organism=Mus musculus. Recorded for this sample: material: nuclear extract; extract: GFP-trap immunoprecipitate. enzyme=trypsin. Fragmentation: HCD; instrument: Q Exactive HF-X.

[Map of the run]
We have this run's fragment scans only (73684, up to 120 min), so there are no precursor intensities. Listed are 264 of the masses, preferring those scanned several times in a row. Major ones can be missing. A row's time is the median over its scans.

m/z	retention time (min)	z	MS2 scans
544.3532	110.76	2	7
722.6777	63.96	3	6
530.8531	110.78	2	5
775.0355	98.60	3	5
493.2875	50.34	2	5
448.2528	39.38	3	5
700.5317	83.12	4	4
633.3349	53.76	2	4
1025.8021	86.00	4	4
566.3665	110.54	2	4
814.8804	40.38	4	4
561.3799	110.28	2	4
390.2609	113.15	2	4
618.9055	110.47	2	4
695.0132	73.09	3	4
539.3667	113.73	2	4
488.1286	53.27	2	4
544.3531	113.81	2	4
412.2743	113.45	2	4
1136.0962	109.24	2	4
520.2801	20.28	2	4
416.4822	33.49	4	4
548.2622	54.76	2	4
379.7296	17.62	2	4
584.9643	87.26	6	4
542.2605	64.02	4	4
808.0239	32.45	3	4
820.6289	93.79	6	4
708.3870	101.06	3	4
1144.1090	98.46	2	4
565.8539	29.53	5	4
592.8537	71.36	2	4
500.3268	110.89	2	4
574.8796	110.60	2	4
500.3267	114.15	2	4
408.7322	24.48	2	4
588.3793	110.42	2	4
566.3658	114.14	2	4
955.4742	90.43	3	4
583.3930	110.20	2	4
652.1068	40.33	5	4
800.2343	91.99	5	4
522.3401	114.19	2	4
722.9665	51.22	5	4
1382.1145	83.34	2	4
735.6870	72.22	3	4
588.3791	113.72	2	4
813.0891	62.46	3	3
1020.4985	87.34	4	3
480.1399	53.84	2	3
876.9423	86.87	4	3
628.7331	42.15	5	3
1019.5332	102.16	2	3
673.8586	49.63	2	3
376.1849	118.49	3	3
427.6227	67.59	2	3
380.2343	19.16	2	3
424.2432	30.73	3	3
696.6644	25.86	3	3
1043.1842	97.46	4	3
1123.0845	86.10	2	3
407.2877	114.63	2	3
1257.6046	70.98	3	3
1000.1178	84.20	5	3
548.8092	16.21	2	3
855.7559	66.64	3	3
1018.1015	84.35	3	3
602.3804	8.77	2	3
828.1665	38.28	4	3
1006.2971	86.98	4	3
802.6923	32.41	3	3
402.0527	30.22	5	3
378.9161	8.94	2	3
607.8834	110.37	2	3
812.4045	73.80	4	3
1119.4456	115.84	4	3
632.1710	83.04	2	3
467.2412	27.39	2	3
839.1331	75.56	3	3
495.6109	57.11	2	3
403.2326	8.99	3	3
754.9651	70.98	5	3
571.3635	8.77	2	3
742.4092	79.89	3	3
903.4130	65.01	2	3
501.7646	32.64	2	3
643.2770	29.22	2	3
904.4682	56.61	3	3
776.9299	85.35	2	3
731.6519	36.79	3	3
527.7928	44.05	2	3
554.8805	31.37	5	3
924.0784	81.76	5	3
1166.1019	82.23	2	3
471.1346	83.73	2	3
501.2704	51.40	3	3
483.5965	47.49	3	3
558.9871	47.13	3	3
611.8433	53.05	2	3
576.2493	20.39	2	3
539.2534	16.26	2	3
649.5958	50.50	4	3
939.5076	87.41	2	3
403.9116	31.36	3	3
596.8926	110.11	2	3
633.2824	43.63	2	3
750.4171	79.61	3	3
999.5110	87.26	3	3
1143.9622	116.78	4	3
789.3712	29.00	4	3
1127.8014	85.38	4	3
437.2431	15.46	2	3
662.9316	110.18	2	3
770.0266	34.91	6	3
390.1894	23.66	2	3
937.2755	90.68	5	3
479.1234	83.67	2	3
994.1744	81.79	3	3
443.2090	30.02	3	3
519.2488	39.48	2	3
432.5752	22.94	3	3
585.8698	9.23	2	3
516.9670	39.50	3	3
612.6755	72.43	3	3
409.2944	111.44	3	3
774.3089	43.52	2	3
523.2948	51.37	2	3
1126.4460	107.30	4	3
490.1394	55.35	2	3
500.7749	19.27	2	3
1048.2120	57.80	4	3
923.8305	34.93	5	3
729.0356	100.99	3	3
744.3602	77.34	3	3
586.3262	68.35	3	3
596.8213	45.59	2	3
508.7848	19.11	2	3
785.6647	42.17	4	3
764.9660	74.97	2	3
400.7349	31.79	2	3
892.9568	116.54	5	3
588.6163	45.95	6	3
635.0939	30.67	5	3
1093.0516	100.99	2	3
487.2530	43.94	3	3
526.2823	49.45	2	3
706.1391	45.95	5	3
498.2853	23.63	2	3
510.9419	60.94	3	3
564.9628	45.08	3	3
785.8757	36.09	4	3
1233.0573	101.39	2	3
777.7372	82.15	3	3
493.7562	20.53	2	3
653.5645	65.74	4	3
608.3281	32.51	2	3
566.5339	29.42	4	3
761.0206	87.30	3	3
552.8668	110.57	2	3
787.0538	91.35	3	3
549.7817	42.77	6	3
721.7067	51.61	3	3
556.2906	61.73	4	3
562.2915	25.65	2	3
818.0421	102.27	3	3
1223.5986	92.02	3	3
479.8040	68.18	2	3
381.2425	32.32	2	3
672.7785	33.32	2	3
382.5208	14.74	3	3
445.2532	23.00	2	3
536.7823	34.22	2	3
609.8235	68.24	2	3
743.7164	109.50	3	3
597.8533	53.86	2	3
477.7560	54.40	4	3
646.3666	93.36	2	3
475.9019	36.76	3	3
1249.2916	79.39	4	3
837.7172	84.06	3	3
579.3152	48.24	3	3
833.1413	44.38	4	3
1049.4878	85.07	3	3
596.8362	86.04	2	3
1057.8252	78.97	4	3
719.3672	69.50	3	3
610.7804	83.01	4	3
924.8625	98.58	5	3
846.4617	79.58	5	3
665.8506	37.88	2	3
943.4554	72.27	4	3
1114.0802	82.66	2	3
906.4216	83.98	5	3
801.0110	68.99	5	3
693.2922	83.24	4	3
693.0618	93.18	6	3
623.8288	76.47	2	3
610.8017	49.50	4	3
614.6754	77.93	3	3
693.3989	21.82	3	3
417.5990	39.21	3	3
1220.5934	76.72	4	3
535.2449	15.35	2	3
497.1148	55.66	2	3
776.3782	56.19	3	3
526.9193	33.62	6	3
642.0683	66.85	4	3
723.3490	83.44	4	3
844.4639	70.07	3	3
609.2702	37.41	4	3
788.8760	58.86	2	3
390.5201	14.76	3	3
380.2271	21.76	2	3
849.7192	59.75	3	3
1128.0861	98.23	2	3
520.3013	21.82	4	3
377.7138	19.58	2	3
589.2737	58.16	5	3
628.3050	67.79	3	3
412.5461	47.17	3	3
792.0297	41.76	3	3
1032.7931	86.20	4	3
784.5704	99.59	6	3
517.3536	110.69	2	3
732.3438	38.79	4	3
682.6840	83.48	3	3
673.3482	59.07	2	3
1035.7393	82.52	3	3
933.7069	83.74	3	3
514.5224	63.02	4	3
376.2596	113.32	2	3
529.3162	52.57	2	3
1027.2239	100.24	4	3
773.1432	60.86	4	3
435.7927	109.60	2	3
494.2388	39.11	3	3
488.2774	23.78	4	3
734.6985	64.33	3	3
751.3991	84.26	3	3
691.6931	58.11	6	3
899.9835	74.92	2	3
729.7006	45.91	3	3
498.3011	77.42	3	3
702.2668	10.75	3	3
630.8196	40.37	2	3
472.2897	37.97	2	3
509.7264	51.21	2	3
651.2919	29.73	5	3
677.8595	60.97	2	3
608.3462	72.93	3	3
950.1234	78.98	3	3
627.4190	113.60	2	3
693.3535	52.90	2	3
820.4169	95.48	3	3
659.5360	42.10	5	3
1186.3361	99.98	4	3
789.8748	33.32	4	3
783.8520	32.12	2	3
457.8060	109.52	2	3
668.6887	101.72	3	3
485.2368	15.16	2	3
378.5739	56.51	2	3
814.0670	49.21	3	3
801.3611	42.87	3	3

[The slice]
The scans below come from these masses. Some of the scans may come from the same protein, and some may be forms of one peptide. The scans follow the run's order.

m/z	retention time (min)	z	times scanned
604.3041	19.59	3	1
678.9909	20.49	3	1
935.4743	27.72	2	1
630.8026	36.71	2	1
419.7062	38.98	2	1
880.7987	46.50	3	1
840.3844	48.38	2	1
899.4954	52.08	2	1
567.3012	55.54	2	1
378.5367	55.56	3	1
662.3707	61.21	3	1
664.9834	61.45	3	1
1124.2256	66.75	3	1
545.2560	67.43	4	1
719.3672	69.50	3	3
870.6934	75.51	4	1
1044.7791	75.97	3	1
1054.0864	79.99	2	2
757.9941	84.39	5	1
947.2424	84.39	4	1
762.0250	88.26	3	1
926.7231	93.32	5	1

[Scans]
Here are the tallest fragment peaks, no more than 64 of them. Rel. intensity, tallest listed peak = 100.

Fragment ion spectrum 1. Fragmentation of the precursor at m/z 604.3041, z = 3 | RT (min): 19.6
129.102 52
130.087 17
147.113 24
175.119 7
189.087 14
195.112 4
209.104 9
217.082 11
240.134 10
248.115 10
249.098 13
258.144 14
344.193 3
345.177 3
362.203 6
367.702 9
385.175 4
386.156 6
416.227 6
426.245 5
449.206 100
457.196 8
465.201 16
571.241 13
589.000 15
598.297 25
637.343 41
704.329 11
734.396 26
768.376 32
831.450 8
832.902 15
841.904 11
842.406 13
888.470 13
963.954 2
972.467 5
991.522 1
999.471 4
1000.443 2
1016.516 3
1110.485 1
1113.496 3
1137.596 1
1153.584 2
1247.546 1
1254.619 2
Possible identities: no confident match

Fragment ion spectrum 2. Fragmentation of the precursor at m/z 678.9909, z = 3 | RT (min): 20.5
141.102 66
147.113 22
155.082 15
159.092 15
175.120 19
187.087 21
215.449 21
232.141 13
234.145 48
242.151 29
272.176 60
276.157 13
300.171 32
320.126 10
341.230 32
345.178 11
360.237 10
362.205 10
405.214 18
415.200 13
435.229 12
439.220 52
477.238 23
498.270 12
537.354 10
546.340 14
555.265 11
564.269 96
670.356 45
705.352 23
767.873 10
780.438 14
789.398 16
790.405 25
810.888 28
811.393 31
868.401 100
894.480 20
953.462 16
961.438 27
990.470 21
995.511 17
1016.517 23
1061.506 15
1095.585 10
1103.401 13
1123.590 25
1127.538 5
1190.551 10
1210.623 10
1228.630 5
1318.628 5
Possible identities: {"LWDSSQKEAGGSGGNNGSRK": "fairly confident, 90%"}
Protein: Nucleus accumbens-associated protein 1 (Nacc1, Q7TSZ8)
Assigned peaks:
147.113	y1
789.398	y8
990.470	y11
1061.506	y12
1190.551	y13
810.888	y17++
868.401	y18++
961.438	y19++
300.171	b2
415.200	b3
272.176	a2
159.092	imm W
811.393	y17++ isotope

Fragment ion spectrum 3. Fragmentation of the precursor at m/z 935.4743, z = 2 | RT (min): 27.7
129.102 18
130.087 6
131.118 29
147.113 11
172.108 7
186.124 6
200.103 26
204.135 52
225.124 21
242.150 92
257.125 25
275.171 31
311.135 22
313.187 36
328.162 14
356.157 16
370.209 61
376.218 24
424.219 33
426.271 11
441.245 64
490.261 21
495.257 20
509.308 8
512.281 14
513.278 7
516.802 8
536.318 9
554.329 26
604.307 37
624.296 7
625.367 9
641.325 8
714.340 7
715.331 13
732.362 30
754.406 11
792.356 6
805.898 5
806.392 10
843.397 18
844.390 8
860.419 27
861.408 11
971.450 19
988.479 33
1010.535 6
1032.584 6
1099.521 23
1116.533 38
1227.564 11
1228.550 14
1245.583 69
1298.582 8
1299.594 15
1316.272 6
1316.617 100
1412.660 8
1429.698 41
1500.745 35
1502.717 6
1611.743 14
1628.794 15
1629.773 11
Possible identities: {"LQQALAEQQQQNNTAGK": "confident, 99%"}
Protein: Mediator of RNA polymerase II transcription subunit 31 (Med31, Q9CXU1)
Assigned peaks:
147.113	y1
204.135	y2
275.171	y3
376.218	y4
490.261	y5
604.307	y6
732.362	y7
860.419	y8
988.479	y9
1116.533	y10
1245.583	y11
1316.617	y12
1429.698	y13
1500.745	y14
1628.794	y15
242.150	b2
370.209	b3
441.245	b4
554.329	b5
625.367	b6
754.406	b7
1010.535	b9
129.102	y1-H2O
130.087	y1-NH3
186.124	y2-H2O
715.331	y7-NH3
843.397	y8-NH3
971.450	y9-NH3
1099.521	y10-NH3
1227.564	y11-H2O
1228.550	y11-NH3
1299.594	y12-NH3
1412.660	y13-NH3
805.898	y15-H2O++
806.392	y15-NH3++
225.124	b2-NH3
424.219	b4-NH3
536.318	b5-H2O
172.108	int(QA-CO)
200.103	int(QA)
257.125	int(QQ)
313.187	int(QAL)
328.162	int(QQA)

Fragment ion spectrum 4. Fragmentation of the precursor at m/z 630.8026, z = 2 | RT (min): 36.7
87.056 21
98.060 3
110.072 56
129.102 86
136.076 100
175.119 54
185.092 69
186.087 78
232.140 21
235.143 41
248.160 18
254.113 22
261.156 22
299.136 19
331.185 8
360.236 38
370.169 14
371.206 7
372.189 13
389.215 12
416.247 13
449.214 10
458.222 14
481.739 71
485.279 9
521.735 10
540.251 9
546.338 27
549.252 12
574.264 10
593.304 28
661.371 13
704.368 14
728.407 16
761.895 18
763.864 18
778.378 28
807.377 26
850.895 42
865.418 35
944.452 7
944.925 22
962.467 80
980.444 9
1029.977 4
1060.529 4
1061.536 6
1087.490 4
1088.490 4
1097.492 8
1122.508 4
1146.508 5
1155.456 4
Possible identities: {"(ac)-AANPSGQGFQNK": "confident, 99%"}
Protein: SOSS complex subunit C (Inip, Q3TXT3)
Assigned peaks:
261.156	y2
389.215	y3
593.304	y5
778.378	y7
865.418	y8
962.467	y9
481.739	y9++
185.092	b2
299.136	b3
129.102	y1-H2O
371.206	y3-H2O
372.189	y3-NH3
944.452	y9-H2O
370.169	int(ANPS)
574.264	int(PSGQGF)
87.056	imm N

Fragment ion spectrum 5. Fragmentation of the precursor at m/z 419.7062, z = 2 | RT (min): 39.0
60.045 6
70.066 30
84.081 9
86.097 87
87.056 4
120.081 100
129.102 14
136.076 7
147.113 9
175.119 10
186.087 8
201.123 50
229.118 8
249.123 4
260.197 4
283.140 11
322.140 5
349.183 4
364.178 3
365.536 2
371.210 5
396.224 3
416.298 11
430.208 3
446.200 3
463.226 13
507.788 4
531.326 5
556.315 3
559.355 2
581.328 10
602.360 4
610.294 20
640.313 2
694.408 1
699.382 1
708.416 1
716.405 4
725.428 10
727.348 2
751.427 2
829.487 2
Possible identities: {"DLFNSSR": "fairly confident, 90%"}
Protein: Nucleus accumbens-associated protein 1 (Nacc1, Q7TSZ8)
Assigned peaks:
175.119	y1
349.183	y3
463.226	y4
610.294	y5
229.118	b2
446.200	y4-NH3
201.123	a2
60.045	imm S
86.097	imm L/I
87.056	imm N
120.081	imm F
Another precursor seems to contribute: FPGQLNADLRK/3 at m/z 420.23, with y1 147.113, y3 416.298, b4 430.208, y4 531.326, y5 602.360, y6 716.405, y7 829.487

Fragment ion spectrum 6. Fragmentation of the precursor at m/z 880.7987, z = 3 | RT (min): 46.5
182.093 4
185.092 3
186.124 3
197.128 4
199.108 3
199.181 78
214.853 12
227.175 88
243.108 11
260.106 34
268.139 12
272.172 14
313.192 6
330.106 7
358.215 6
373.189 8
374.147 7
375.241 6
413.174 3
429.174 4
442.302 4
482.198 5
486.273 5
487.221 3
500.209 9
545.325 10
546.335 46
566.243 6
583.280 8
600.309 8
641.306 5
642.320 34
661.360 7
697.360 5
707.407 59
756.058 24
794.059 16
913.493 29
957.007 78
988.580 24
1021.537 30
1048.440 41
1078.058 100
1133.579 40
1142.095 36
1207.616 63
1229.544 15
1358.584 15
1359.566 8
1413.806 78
Possible identities: {"LLMQNQSSTSHPGASISLSRPSLTK": "fairly confident, 90%"}
Protein: SOSS complex subunit C (Inip, Q3TXT3)
Assigned peaks:
545.325	y5
988.580	y9
1413.806	y14
707.407	y14++
913.493	y18++
957.007	y19++
1078.058	y21++
1142.095	y22++
1207.616	y23++
227.175	b2
358.215	b3
486.273	b4
1133.579	y22-NH3++
199.181	a2
185.092	int(PS)
243.108	int(QN)
260.106	int(MQ)
373.189	int(LMQ)
374.147	int(MQN)

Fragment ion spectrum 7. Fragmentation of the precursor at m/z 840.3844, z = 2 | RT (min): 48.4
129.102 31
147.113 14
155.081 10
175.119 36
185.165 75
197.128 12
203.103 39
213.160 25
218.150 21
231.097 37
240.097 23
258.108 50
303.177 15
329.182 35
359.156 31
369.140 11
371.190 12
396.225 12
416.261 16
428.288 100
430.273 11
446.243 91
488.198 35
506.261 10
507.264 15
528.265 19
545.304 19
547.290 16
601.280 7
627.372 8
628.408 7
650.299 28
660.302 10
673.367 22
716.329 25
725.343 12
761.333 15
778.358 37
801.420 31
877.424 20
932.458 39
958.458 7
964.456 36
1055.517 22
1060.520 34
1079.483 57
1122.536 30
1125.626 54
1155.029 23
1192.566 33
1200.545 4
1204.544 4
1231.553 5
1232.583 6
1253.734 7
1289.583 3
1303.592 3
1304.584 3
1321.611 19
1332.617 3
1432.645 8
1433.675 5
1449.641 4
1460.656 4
Possible identities: {"TEQELDSVQCTPMAK": "confident, 99%"}
Protein: Nucleus accumbens-associated protein 1 (Nacc1, Q7TSZ8)
Assigned peaks:
147.113	y1
218.150	y2
446.243	y4
547.290	y5
650.299	y6
778.358	y7
877.424	y8
964.456	y9
1079.483	y10
1192.566	y11
1321.611	y12
725.343	y13++
231.097	b2
359.156	b3
488.198	b4
601.280	b5
129.102	y1-H2O
761.333	y7-NH3
1303.592	y12-H2O
1304.584	y12-NH3
1432.645	y13-NH3
716.329	y13-H2O++
203.103	a2
240.097	int(EQ-H2O)
258.108	int(EQ)
371.190	int(QEL)

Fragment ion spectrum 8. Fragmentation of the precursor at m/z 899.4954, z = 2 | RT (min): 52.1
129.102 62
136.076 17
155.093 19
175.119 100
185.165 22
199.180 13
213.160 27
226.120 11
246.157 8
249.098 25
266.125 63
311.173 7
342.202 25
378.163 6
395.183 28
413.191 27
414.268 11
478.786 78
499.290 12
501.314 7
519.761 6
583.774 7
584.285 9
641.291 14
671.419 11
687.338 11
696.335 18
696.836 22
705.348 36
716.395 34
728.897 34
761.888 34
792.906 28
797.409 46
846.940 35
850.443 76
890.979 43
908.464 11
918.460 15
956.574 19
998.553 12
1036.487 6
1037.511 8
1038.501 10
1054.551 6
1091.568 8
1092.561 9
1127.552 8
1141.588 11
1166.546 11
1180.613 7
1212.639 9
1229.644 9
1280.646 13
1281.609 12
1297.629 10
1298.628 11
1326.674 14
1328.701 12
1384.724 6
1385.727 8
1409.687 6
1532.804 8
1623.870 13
Possible identities: {"VLELNASDERGIQVVR": "fairly confident, 90%"}
Protein: Replication factor C subunit 4 (Rfc4, Q99J62)
Assigned peaks:
175.119	y1
501.314	y4
671.419	y6
478.786	y8++
728.897	y13++
213.160	b2
342.202	b3
1623.870	b15
1141.588	y10-NH3
1212.639	y11-NH3
1326.674	y12-NH3
584.285	b11-NH3++
1280.646	b12-NH3
185.165	a2
890.979	parent-NH3++

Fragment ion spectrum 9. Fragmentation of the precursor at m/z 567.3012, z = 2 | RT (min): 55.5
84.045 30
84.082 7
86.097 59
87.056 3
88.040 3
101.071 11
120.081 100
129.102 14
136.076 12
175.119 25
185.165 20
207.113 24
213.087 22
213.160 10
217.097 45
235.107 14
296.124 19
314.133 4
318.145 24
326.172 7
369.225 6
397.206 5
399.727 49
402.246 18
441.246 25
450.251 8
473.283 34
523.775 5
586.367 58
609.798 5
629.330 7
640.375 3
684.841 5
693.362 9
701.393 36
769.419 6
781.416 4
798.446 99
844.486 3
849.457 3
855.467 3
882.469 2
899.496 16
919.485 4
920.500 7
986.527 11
Possible identities: {"FSTPDLALNR": "confident, 99%"}
Protein: Nucleus accumbens-associated protein 1 (Nacc1, Q7TSZ8)
Assigned peaks:
175.119	y1
402.246	y3
473.283	y4
586.367	y5
701.393	y6
798.446	y7
399.727	y7++
899.496	y8
450.251	y8++
986.527	y9
235.107	b2
781.416	y7-NH3
882.469	y8-NH3
441.246	y8-H2O++
217.097	b2-H2O
318.145	b3-H2O
207.113	a2
213.087	int(PD)
296.124	int(TPD-H2O)
314.133	int(TPD)
326.172	int(PDL)
397.206	int(PDLA)
86.097	imm L/I
87.056	imm N
88.040	imm D
120.081	imm F

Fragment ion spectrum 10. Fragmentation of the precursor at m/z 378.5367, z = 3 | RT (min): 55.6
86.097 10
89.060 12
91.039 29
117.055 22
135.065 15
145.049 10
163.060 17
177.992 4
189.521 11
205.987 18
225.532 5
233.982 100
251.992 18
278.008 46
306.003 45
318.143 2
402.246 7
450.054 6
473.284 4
Possible identities: {"FSTPDLALNR": "tentative, 60%"}
Protein: Nucleus accumbens-associated protein 1 (Nacc1, Q7TSZ8), if the peptide is right
Assigned peaks:
402.246	y3
473.284	y4
318.143	b3-H2O
86.097	imm L/I

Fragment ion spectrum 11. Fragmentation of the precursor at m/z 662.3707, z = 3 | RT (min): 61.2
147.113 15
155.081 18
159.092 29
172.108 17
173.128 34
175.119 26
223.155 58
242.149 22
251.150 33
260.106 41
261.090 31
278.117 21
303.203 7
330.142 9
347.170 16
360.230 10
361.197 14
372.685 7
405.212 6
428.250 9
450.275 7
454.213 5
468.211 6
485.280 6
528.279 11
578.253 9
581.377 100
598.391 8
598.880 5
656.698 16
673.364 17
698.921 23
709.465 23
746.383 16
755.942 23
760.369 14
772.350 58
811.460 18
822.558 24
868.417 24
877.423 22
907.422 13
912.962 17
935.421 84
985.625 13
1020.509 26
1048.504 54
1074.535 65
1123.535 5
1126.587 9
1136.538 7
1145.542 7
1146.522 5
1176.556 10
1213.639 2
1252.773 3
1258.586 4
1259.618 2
Possible identities: {"QAFQNGSGPLYLKPLVPR": "confident, 99%"}
Protein: Microtubule-associated tumor suppressor 1 homolog (Mtus1, Q5HZI1)
Assigned peaks:
175.119	y1
581.377	y5
709.465	y6
822.558	y7
985.625	y8
598.391	y10++
1252.773	y11
698.921	y13++
755.942	y14++
347.170	b3
811.460	y15-NH3++
330.142	b3-NH3
772.350	b8-H2O
1145.542	b11-H2O
1146.522	b11-NH3
1259.618	b12-NH3
172.108	a2
656.698	parent-NH3+++

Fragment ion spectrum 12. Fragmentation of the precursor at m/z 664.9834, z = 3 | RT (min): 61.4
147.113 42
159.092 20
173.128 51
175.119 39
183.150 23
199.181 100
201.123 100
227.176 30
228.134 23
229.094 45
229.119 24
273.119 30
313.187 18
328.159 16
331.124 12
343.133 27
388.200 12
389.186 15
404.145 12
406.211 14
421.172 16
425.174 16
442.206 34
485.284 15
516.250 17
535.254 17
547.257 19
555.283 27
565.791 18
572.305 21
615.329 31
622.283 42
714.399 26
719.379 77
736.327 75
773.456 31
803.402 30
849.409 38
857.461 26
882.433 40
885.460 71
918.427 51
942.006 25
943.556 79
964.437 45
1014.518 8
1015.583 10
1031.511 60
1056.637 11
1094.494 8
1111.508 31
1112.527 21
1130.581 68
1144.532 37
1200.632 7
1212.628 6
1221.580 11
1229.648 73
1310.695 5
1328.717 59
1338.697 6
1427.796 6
Possible identities: {"KISENFYFDLNSEQMK": "confident, 99%"}
Protein: Dedicator of cytokinesis protein 7 (Dock7, Q8R1A4)
Assigned peaks:
147.113	y1
406.211	y3
535.254	y4
622.283	y5
736.327	y6
849.409	y7
964.437	y8
1111.508	y9
572.305	b5
719.379	b6
882.433	b7
1144.532	b9
388.200	y3-H2O
389.186	y3-NH3
547.257	y9-H2O++
555.283	b5-NH3
331.124	int(SEN)

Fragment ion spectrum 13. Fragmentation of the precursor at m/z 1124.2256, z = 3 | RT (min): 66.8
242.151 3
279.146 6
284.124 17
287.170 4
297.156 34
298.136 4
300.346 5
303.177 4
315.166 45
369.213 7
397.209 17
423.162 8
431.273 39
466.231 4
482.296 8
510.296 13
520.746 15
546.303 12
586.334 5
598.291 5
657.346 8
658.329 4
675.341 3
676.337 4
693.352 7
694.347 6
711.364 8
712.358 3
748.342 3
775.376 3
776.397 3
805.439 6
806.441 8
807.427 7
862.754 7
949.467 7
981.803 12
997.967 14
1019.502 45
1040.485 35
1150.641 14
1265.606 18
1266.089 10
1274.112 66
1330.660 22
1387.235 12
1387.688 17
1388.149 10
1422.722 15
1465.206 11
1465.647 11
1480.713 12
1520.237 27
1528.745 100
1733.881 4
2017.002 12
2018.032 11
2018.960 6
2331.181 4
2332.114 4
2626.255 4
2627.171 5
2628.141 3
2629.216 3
Possible identities: {"NSLPDALLPNLLDRTPNEEIDHQNDDQRK": "fairly confident, 90%"}
Protein: Dedicator of cytokinesis protein 7 (Dock7, Q8R1A4)
Assigned peaks:
431.273	y3
546.303	y4
775.376	y6
1040.485	y8
520.746	y8++
997.967	y16++
1274.112	y21++
1330.660	y22++
1422.722	y24++
1528.745	y26++
1019.502	y26+++
315.166	b3
598.291	b6
711.364	b7
2331.181	b21
1265.606	y21-NH3++
1520.237	y26-NH3++
297.156	b3-H2O
298.136	b3-NH3
693.352	b7-H2O
694.347	b7-NH3
806.441	b8-H2O
807.427	b8-NH3
287.170	a3
284.124	int(PDA)
397.209	int(LPDA)
510.296	int(PDALL)

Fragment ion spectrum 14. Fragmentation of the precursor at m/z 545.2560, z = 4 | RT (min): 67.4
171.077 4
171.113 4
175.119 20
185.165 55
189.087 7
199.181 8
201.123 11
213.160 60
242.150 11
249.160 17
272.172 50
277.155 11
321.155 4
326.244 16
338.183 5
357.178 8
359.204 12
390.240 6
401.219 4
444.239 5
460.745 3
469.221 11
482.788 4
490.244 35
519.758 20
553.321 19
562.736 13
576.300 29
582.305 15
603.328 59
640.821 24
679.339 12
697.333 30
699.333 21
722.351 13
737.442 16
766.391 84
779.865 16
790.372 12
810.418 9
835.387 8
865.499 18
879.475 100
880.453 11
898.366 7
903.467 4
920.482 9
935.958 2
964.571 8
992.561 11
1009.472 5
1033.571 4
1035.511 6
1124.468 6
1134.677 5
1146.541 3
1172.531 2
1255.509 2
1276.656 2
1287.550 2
Possible identities: {"MKEHQEDPEMLIDLMYR": "confident, 99%"}
Protein: Dedicator of cytokinesis protein 7 (Dock7, Q8R1A4)
Assigned peaks:
175.119	y1
338.183	y2
469.221	y3
582.305	y4
697.333	y5
810.418	y6
640.821	y10++
898.366	b7
1124.468	b9
562.736	b9++
1255.509	b10
321.155	y2-NH3

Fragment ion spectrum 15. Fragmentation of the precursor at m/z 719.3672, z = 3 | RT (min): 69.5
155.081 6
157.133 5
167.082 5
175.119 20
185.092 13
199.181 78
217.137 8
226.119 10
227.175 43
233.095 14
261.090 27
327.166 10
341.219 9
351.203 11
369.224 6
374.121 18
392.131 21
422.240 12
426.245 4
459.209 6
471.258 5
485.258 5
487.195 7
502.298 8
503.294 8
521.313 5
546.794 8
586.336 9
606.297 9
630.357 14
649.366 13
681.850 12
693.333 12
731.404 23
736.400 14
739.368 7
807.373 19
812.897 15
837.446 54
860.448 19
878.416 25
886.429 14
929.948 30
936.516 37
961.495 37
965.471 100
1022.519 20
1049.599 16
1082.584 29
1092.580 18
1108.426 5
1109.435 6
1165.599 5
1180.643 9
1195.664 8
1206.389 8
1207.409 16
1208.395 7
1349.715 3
Possible identities: {"LLASFFDRNTLANSCGTGIR": "confident, 99%"}
Protein: Nucleus accumbens-associated protein 1 (Nacc1, Q7TSZ8)
Assigned peaks:
175.119	y1
503.294	y5
606.297	y6
693.333	y7
807.373	y8
878.416	y9
681.850	y13++
739.368	y14++
812.897	y15++
886.429	y16++
929.948	y17++
965.471	y18++
227.175	b2
1165.599	b10
1349.715	b12
199.181	a2

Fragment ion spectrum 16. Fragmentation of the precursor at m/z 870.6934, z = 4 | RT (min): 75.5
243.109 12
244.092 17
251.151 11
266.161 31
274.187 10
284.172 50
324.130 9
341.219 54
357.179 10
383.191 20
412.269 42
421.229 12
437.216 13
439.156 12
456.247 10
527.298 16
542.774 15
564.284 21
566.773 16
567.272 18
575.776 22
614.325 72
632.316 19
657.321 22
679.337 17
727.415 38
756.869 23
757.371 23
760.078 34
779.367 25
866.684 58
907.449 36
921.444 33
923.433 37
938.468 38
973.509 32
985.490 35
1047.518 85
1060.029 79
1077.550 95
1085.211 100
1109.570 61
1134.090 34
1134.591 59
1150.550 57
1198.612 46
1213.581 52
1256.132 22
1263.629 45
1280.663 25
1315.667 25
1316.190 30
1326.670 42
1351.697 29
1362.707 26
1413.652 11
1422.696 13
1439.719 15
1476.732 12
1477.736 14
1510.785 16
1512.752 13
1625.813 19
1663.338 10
Possible identities: {"NLIDEGHAATQLVNQLHDAIIENENLSDKHK": "confident, 99%"}
Protein: Replication factor C subunit 4 (Rfc4, Q99J62)
Assigned peaks:
284.172	y2
412.269	y3
527.298	y4
614.325	y5
727.415	y6
421.229	y7++
542.774	y9++
1213.581	y10
1326.670	y11
1510.785	y13
1625.813	y14
938.468	y16++
1315.667	y23++
1512.752	y27++
341.219	b3
456.247	b4
779.367	b7
921.444	b9
1150.550	b11
575.776	b11++
1263.629	b12
632.316	b12++
1362.707	b13
1476.732	b14
985.490	b18++
657.321	b18+++
1077.550	b20++
1134.090	b21++
1198.612	b22++
266.161	y2-H2O
1422.696	y12-NH3
1439.719	y26-NH3++
567.272	b5-H2O
566.773	b11-H2O++
243.109	int(NQ)
244.092	int(EN)
251.151	int(LH)
324.130	int(EGH)
357.179	int(IEN)
437.216	int(LHDA)
439.156	int(DEGH)
1134.591	b21++ isotope
1477.736	b14 isotope

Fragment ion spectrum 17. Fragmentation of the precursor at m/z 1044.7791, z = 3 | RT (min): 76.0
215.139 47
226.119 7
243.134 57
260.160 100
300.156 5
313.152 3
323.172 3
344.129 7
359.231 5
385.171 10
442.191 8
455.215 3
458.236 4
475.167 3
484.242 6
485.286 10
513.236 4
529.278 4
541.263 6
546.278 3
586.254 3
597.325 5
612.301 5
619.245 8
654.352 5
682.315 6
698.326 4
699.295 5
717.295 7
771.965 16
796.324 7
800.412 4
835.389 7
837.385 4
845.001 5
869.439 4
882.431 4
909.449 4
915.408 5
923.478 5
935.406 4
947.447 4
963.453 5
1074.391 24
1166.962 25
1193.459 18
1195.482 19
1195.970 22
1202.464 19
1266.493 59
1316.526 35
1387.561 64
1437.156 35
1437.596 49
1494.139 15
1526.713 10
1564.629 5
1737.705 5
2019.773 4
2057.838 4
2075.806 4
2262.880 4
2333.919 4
Possible identities: {"IEPDMMSMEHSFETASHDGEAGPSAEVLQ": "fairly confident, 90%"}
Protein: Nucleus accumbens-associated protein 1 (Nacc1, Q7TSZ8)
Assigned peaks:
260.160	y2
359.231	y3
800.412	y8
243.134	b2
455.215	b4
586.254	b5
717.295	b6
1564.629	b13
2075.806	b18
1166.962	b21++
1195.482	b22++
1387.561	b26++
699.295	b6-H2O
2057.838	b18-H2O
215.139	a2
226.119	int(AGP)
300.156	int(AEV)
313.152	int(AGPS)
344.129	int(PDM)
385.171	int(PSAE)
475.167	int(PDMM)
484.242	int(PSAEV)
597.325	int(PSAEVL)

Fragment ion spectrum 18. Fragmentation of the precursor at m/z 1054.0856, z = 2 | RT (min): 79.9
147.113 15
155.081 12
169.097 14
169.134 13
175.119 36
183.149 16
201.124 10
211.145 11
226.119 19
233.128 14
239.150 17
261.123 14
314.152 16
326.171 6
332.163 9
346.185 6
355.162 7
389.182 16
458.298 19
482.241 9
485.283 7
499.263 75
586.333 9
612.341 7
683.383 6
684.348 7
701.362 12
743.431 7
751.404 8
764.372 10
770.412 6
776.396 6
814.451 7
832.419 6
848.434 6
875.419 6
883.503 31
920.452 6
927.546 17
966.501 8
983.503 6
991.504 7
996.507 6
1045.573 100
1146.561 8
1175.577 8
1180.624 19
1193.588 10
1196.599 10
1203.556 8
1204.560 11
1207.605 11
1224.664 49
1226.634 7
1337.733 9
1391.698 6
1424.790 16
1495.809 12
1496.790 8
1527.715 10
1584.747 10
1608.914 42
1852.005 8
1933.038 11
Possible identities: {"VRQDLASLPAELINQIGNR": "confident, 99%"}
Protein: Nucleus accumbens-associated protein 1 (Nacc1, Q7TSZ8)
Assigned peaks:
175.119	y1
346.185	y3
701.362	y6
814.451	y7
927.546	y8
1224.664	y11
1337.733	y12
1424.790	y13
1495.809	y14
1608.914	y15
1852.005	y17
499.263	b4
612.341	b5
683.383	b6
770.412	b7
883.503	b8
1180.624	b11
1933.038	b18
684.348	y6-NH3
239.150	b2-NH3
482.241	b4-NH3
1045.573	parent-NH3++
169.097	int(PA)
183.149	int(LP-CO)
201.124	int(SL)
211.145	int(LP)

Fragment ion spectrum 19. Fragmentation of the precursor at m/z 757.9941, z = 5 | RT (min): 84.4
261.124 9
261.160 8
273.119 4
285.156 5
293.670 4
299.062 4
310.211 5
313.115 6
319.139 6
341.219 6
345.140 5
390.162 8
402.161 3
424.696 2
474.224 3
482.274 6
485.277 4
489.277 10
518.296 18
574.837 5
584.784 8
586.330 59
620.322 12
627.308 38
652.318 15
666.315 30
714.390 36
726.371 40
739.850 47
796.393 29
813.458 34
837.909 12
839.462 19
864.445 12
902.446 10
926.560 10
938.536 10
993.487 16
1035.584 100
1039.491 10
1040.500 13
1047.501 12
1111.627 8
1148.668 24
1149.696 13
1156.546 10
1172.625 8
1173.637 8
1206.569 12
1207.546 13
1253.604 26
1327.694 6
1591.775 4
Possible identities: {"AALQHAHAHSSGYFITQDSAFGNLILPVLPRLDPE": "fairly confident, 90%"}
Protein: SOSS complex subunit C (Inip, Q3TXT3)
Assigned peaks:
839.462	y7
938.536	y8
1035.584	y9
518.296	y9++
1148.668	y10
574.837	y10++
584.784	b12++
666.315	b13++
739.850	b14++
1591.775	b15
796.393	b15++
1047.501	b20++
1206.569	b23++
837.909	b16-H2O++
285.156	int(GNL)
310.211	int(LPV)
319.139	int(FGN)
341.219	int(NLI)
345.140	int(TQD)
402.161	int(QDSA)
474.224	int(QHAH)
482.274	int(PRLD)
Another precursor seems to contribute: IFPYEMLMVTNR/2 at m/z 757.38, with b2 261.160, y4 489.277, y5 620.322, y7 864.445, y8 993.487, y9 1156.546, y10 1253.604

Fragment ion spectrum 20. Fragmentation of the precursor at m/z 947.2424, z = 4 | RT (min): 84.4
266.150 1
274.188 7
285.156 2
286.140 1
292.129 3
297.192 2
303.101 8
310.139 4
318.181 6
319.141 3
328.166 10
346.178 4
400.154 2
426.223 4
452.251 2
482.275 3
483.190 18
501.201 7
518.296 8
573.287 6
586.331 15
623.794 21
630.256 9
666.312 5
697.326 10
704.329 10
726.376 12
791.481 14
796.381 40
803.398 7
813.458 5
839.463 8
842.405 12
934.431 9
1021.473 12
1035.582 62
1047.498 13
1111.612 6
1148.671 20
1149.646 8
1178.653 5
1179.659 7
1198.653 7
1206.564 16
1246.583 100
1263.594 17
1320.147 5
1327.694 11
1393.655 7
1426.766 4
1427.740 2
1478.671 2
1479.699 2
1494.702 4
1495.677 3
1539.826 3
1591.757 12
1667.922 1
Same neutral mass as scan 19, at another charge and at about the same time. Shared peaks include scan 19's b15, b15++, b20++, b23++, y7, y9, y9++ and y10.
Possible identities: {"AALQHAHAHSSGYFITQDSAFGNLILPVLPRLDPE": "fairly confident, 90%"}
Protein: SOSS complex subunit C (Inip, Q3TXT3)
Assigned peaks:
726.376	y6
839.463	y7
1035.582	y9
518.296	y9++
1148.671	y10
666.312	b13++
1478.671	b14
1591.757	b15
796.381	b15++
1047.498	b20++
1206.564	b23++
842.405	b24+++
285.156	int(GNL)
319.141	int(FGN)
482.275	int(PRLD)

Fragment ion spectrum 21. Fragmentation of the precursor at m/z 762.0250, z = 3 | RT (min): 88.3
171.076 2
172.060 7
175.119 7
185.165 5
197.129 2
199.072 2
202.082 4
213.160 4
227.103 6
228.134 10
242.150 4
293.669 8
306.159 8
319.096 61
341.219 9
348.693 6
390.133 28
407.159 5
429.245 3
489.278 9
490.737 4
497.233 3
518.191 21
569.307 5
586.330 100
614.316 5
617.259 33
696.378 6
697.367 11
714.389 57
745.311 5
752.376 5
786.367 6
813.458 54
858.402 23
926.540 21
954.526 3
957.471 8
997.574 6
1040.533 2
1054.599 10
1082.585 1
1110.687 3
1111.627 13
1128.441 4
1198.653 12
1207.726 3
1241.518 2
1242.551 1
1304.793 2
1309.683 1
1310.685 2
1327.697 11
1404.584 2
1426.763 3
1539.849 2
Possible identities: {"(pyro)-QEGDRLSDEDLYKFLADMR": "fairly confident, 90%"}
Protein: Dedicator of cytokinesis protein 7 (Dock7, Q8R1A4)
Assigned peaks:
175.119	y1
306.159	y2
752.376	y6
858.402	y14++
1128.441	b10
1241.518	b11
1404.584	b12

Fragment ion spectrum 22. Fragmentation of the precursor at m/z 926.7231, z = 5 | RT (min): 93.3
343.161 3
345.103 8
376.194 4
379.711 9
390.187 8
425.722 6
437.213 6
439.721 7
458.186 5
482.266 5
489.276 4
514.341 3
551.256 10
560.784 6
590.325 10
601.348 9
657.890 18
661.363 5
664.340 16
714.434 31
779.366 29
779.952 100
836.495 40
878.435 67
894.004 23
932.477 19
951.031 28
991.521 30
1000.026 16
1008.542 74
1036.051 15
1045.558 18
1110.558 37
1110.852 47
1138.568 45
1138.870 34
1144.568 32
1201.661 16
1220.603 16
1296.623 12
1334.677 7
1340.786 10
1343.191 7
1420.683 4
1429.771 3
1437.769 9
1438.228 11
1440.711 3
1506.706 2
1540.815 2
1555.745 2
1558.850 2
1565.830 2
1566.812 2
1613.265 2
Possible identities: unassigned

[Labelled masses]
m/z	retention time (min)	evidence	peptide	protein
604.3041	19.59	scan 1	unassigned	-
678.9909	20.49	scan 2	LWDSSQKEAGGSGGNNGSRK	Nacc1
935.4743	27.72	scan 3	LQQALAEQQQQNNTAGK	Med31
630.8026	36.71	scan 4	(ac)-AANPSGQGFQNK	Inip
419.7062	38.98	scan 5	DLFNSSR	Nacc1
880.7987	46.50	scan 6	LLMQNQSSTSHPGASISLSRPSLTK	Inip
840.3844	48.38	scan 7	TEQELDSVQCTPMAK	Nacc1
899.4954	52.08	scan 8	VLELNASDERGIQVVR	Rfc4
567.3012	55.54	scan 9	FSTPDLALNR	Nacc1
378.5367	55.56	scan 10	FSTPDLALNR (uncertain)	Nacc1, if the peptide is right
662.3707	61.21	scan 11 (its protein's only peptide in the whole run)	QAFQNGSGPLYLKPLVPR	Mtus1 (rests on one peptide)
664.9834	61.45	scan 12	KISENFYFDLNSEQMK	Dock7
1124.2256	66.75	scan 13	NSLPDALLPNLLDRTPNEEIDHQNDDQRK	Dock7
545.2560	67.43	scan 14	MKEHQEDPEMLIDLMYR	Dock7
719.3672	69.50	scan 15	LLASFFDRNTLANSCGTGIR	Nacc1
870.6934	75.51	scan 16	NLIDEGHAATQLVNQLHDAIIENENLSDKHK	Rfc4
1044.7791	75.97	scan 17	IEPDMMSMEHSFETASHDGEAGPSAEVLQ	Nacc1
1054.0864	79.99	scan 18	VRQDLASLPAELINQIGNR	Nacc1
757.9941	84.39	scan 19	AALQHAHAHSSGYFITQDSAFGNLILPVLPRLDPE	Inip
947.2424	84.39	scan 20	AALQHAHAHSSGYFITQDSAFGNLILPVLPRLDPE	Inip
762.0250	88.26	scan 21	(pyro)-QEGDRLSDEDLYKFLADMR	Dock7
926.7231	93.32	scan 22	unassigned	-

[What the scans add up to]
- Scans 2, 5, 7, 9, 15, 17 and 18: 7 peptides of Nucleus accumbens-associated protein 1 (Nacc1, Q7TSZ8). These scans cover residues 57-63, 168-182, 184-203, 207-216, 322-340, 388-407 and 486-514 of its 514 residues. Scan 10 may belong here too.
- Scans 4, 6, 19 and 20: 3 peptides of SOSS complex subunit C (Inip, Q3TXT3). These scans cover residues 2-13, 29-53 and 70-104 of its 104 residues.
- Scans 8 and 16: 2 peptides of Replication factor C subunit 4 (Rfc4, Q99J62). These scans cover residues 105-120 and 295-325 of its 364 residues.
- Scans 12, 13, 14 and 21: 4 peptides of Dedicator of cytokinesis protein 7 (Dock7, Q8R1A4). These scans cover residues 200-228, 295-310, 475-493 and 1649-1665 of its 2130 residues.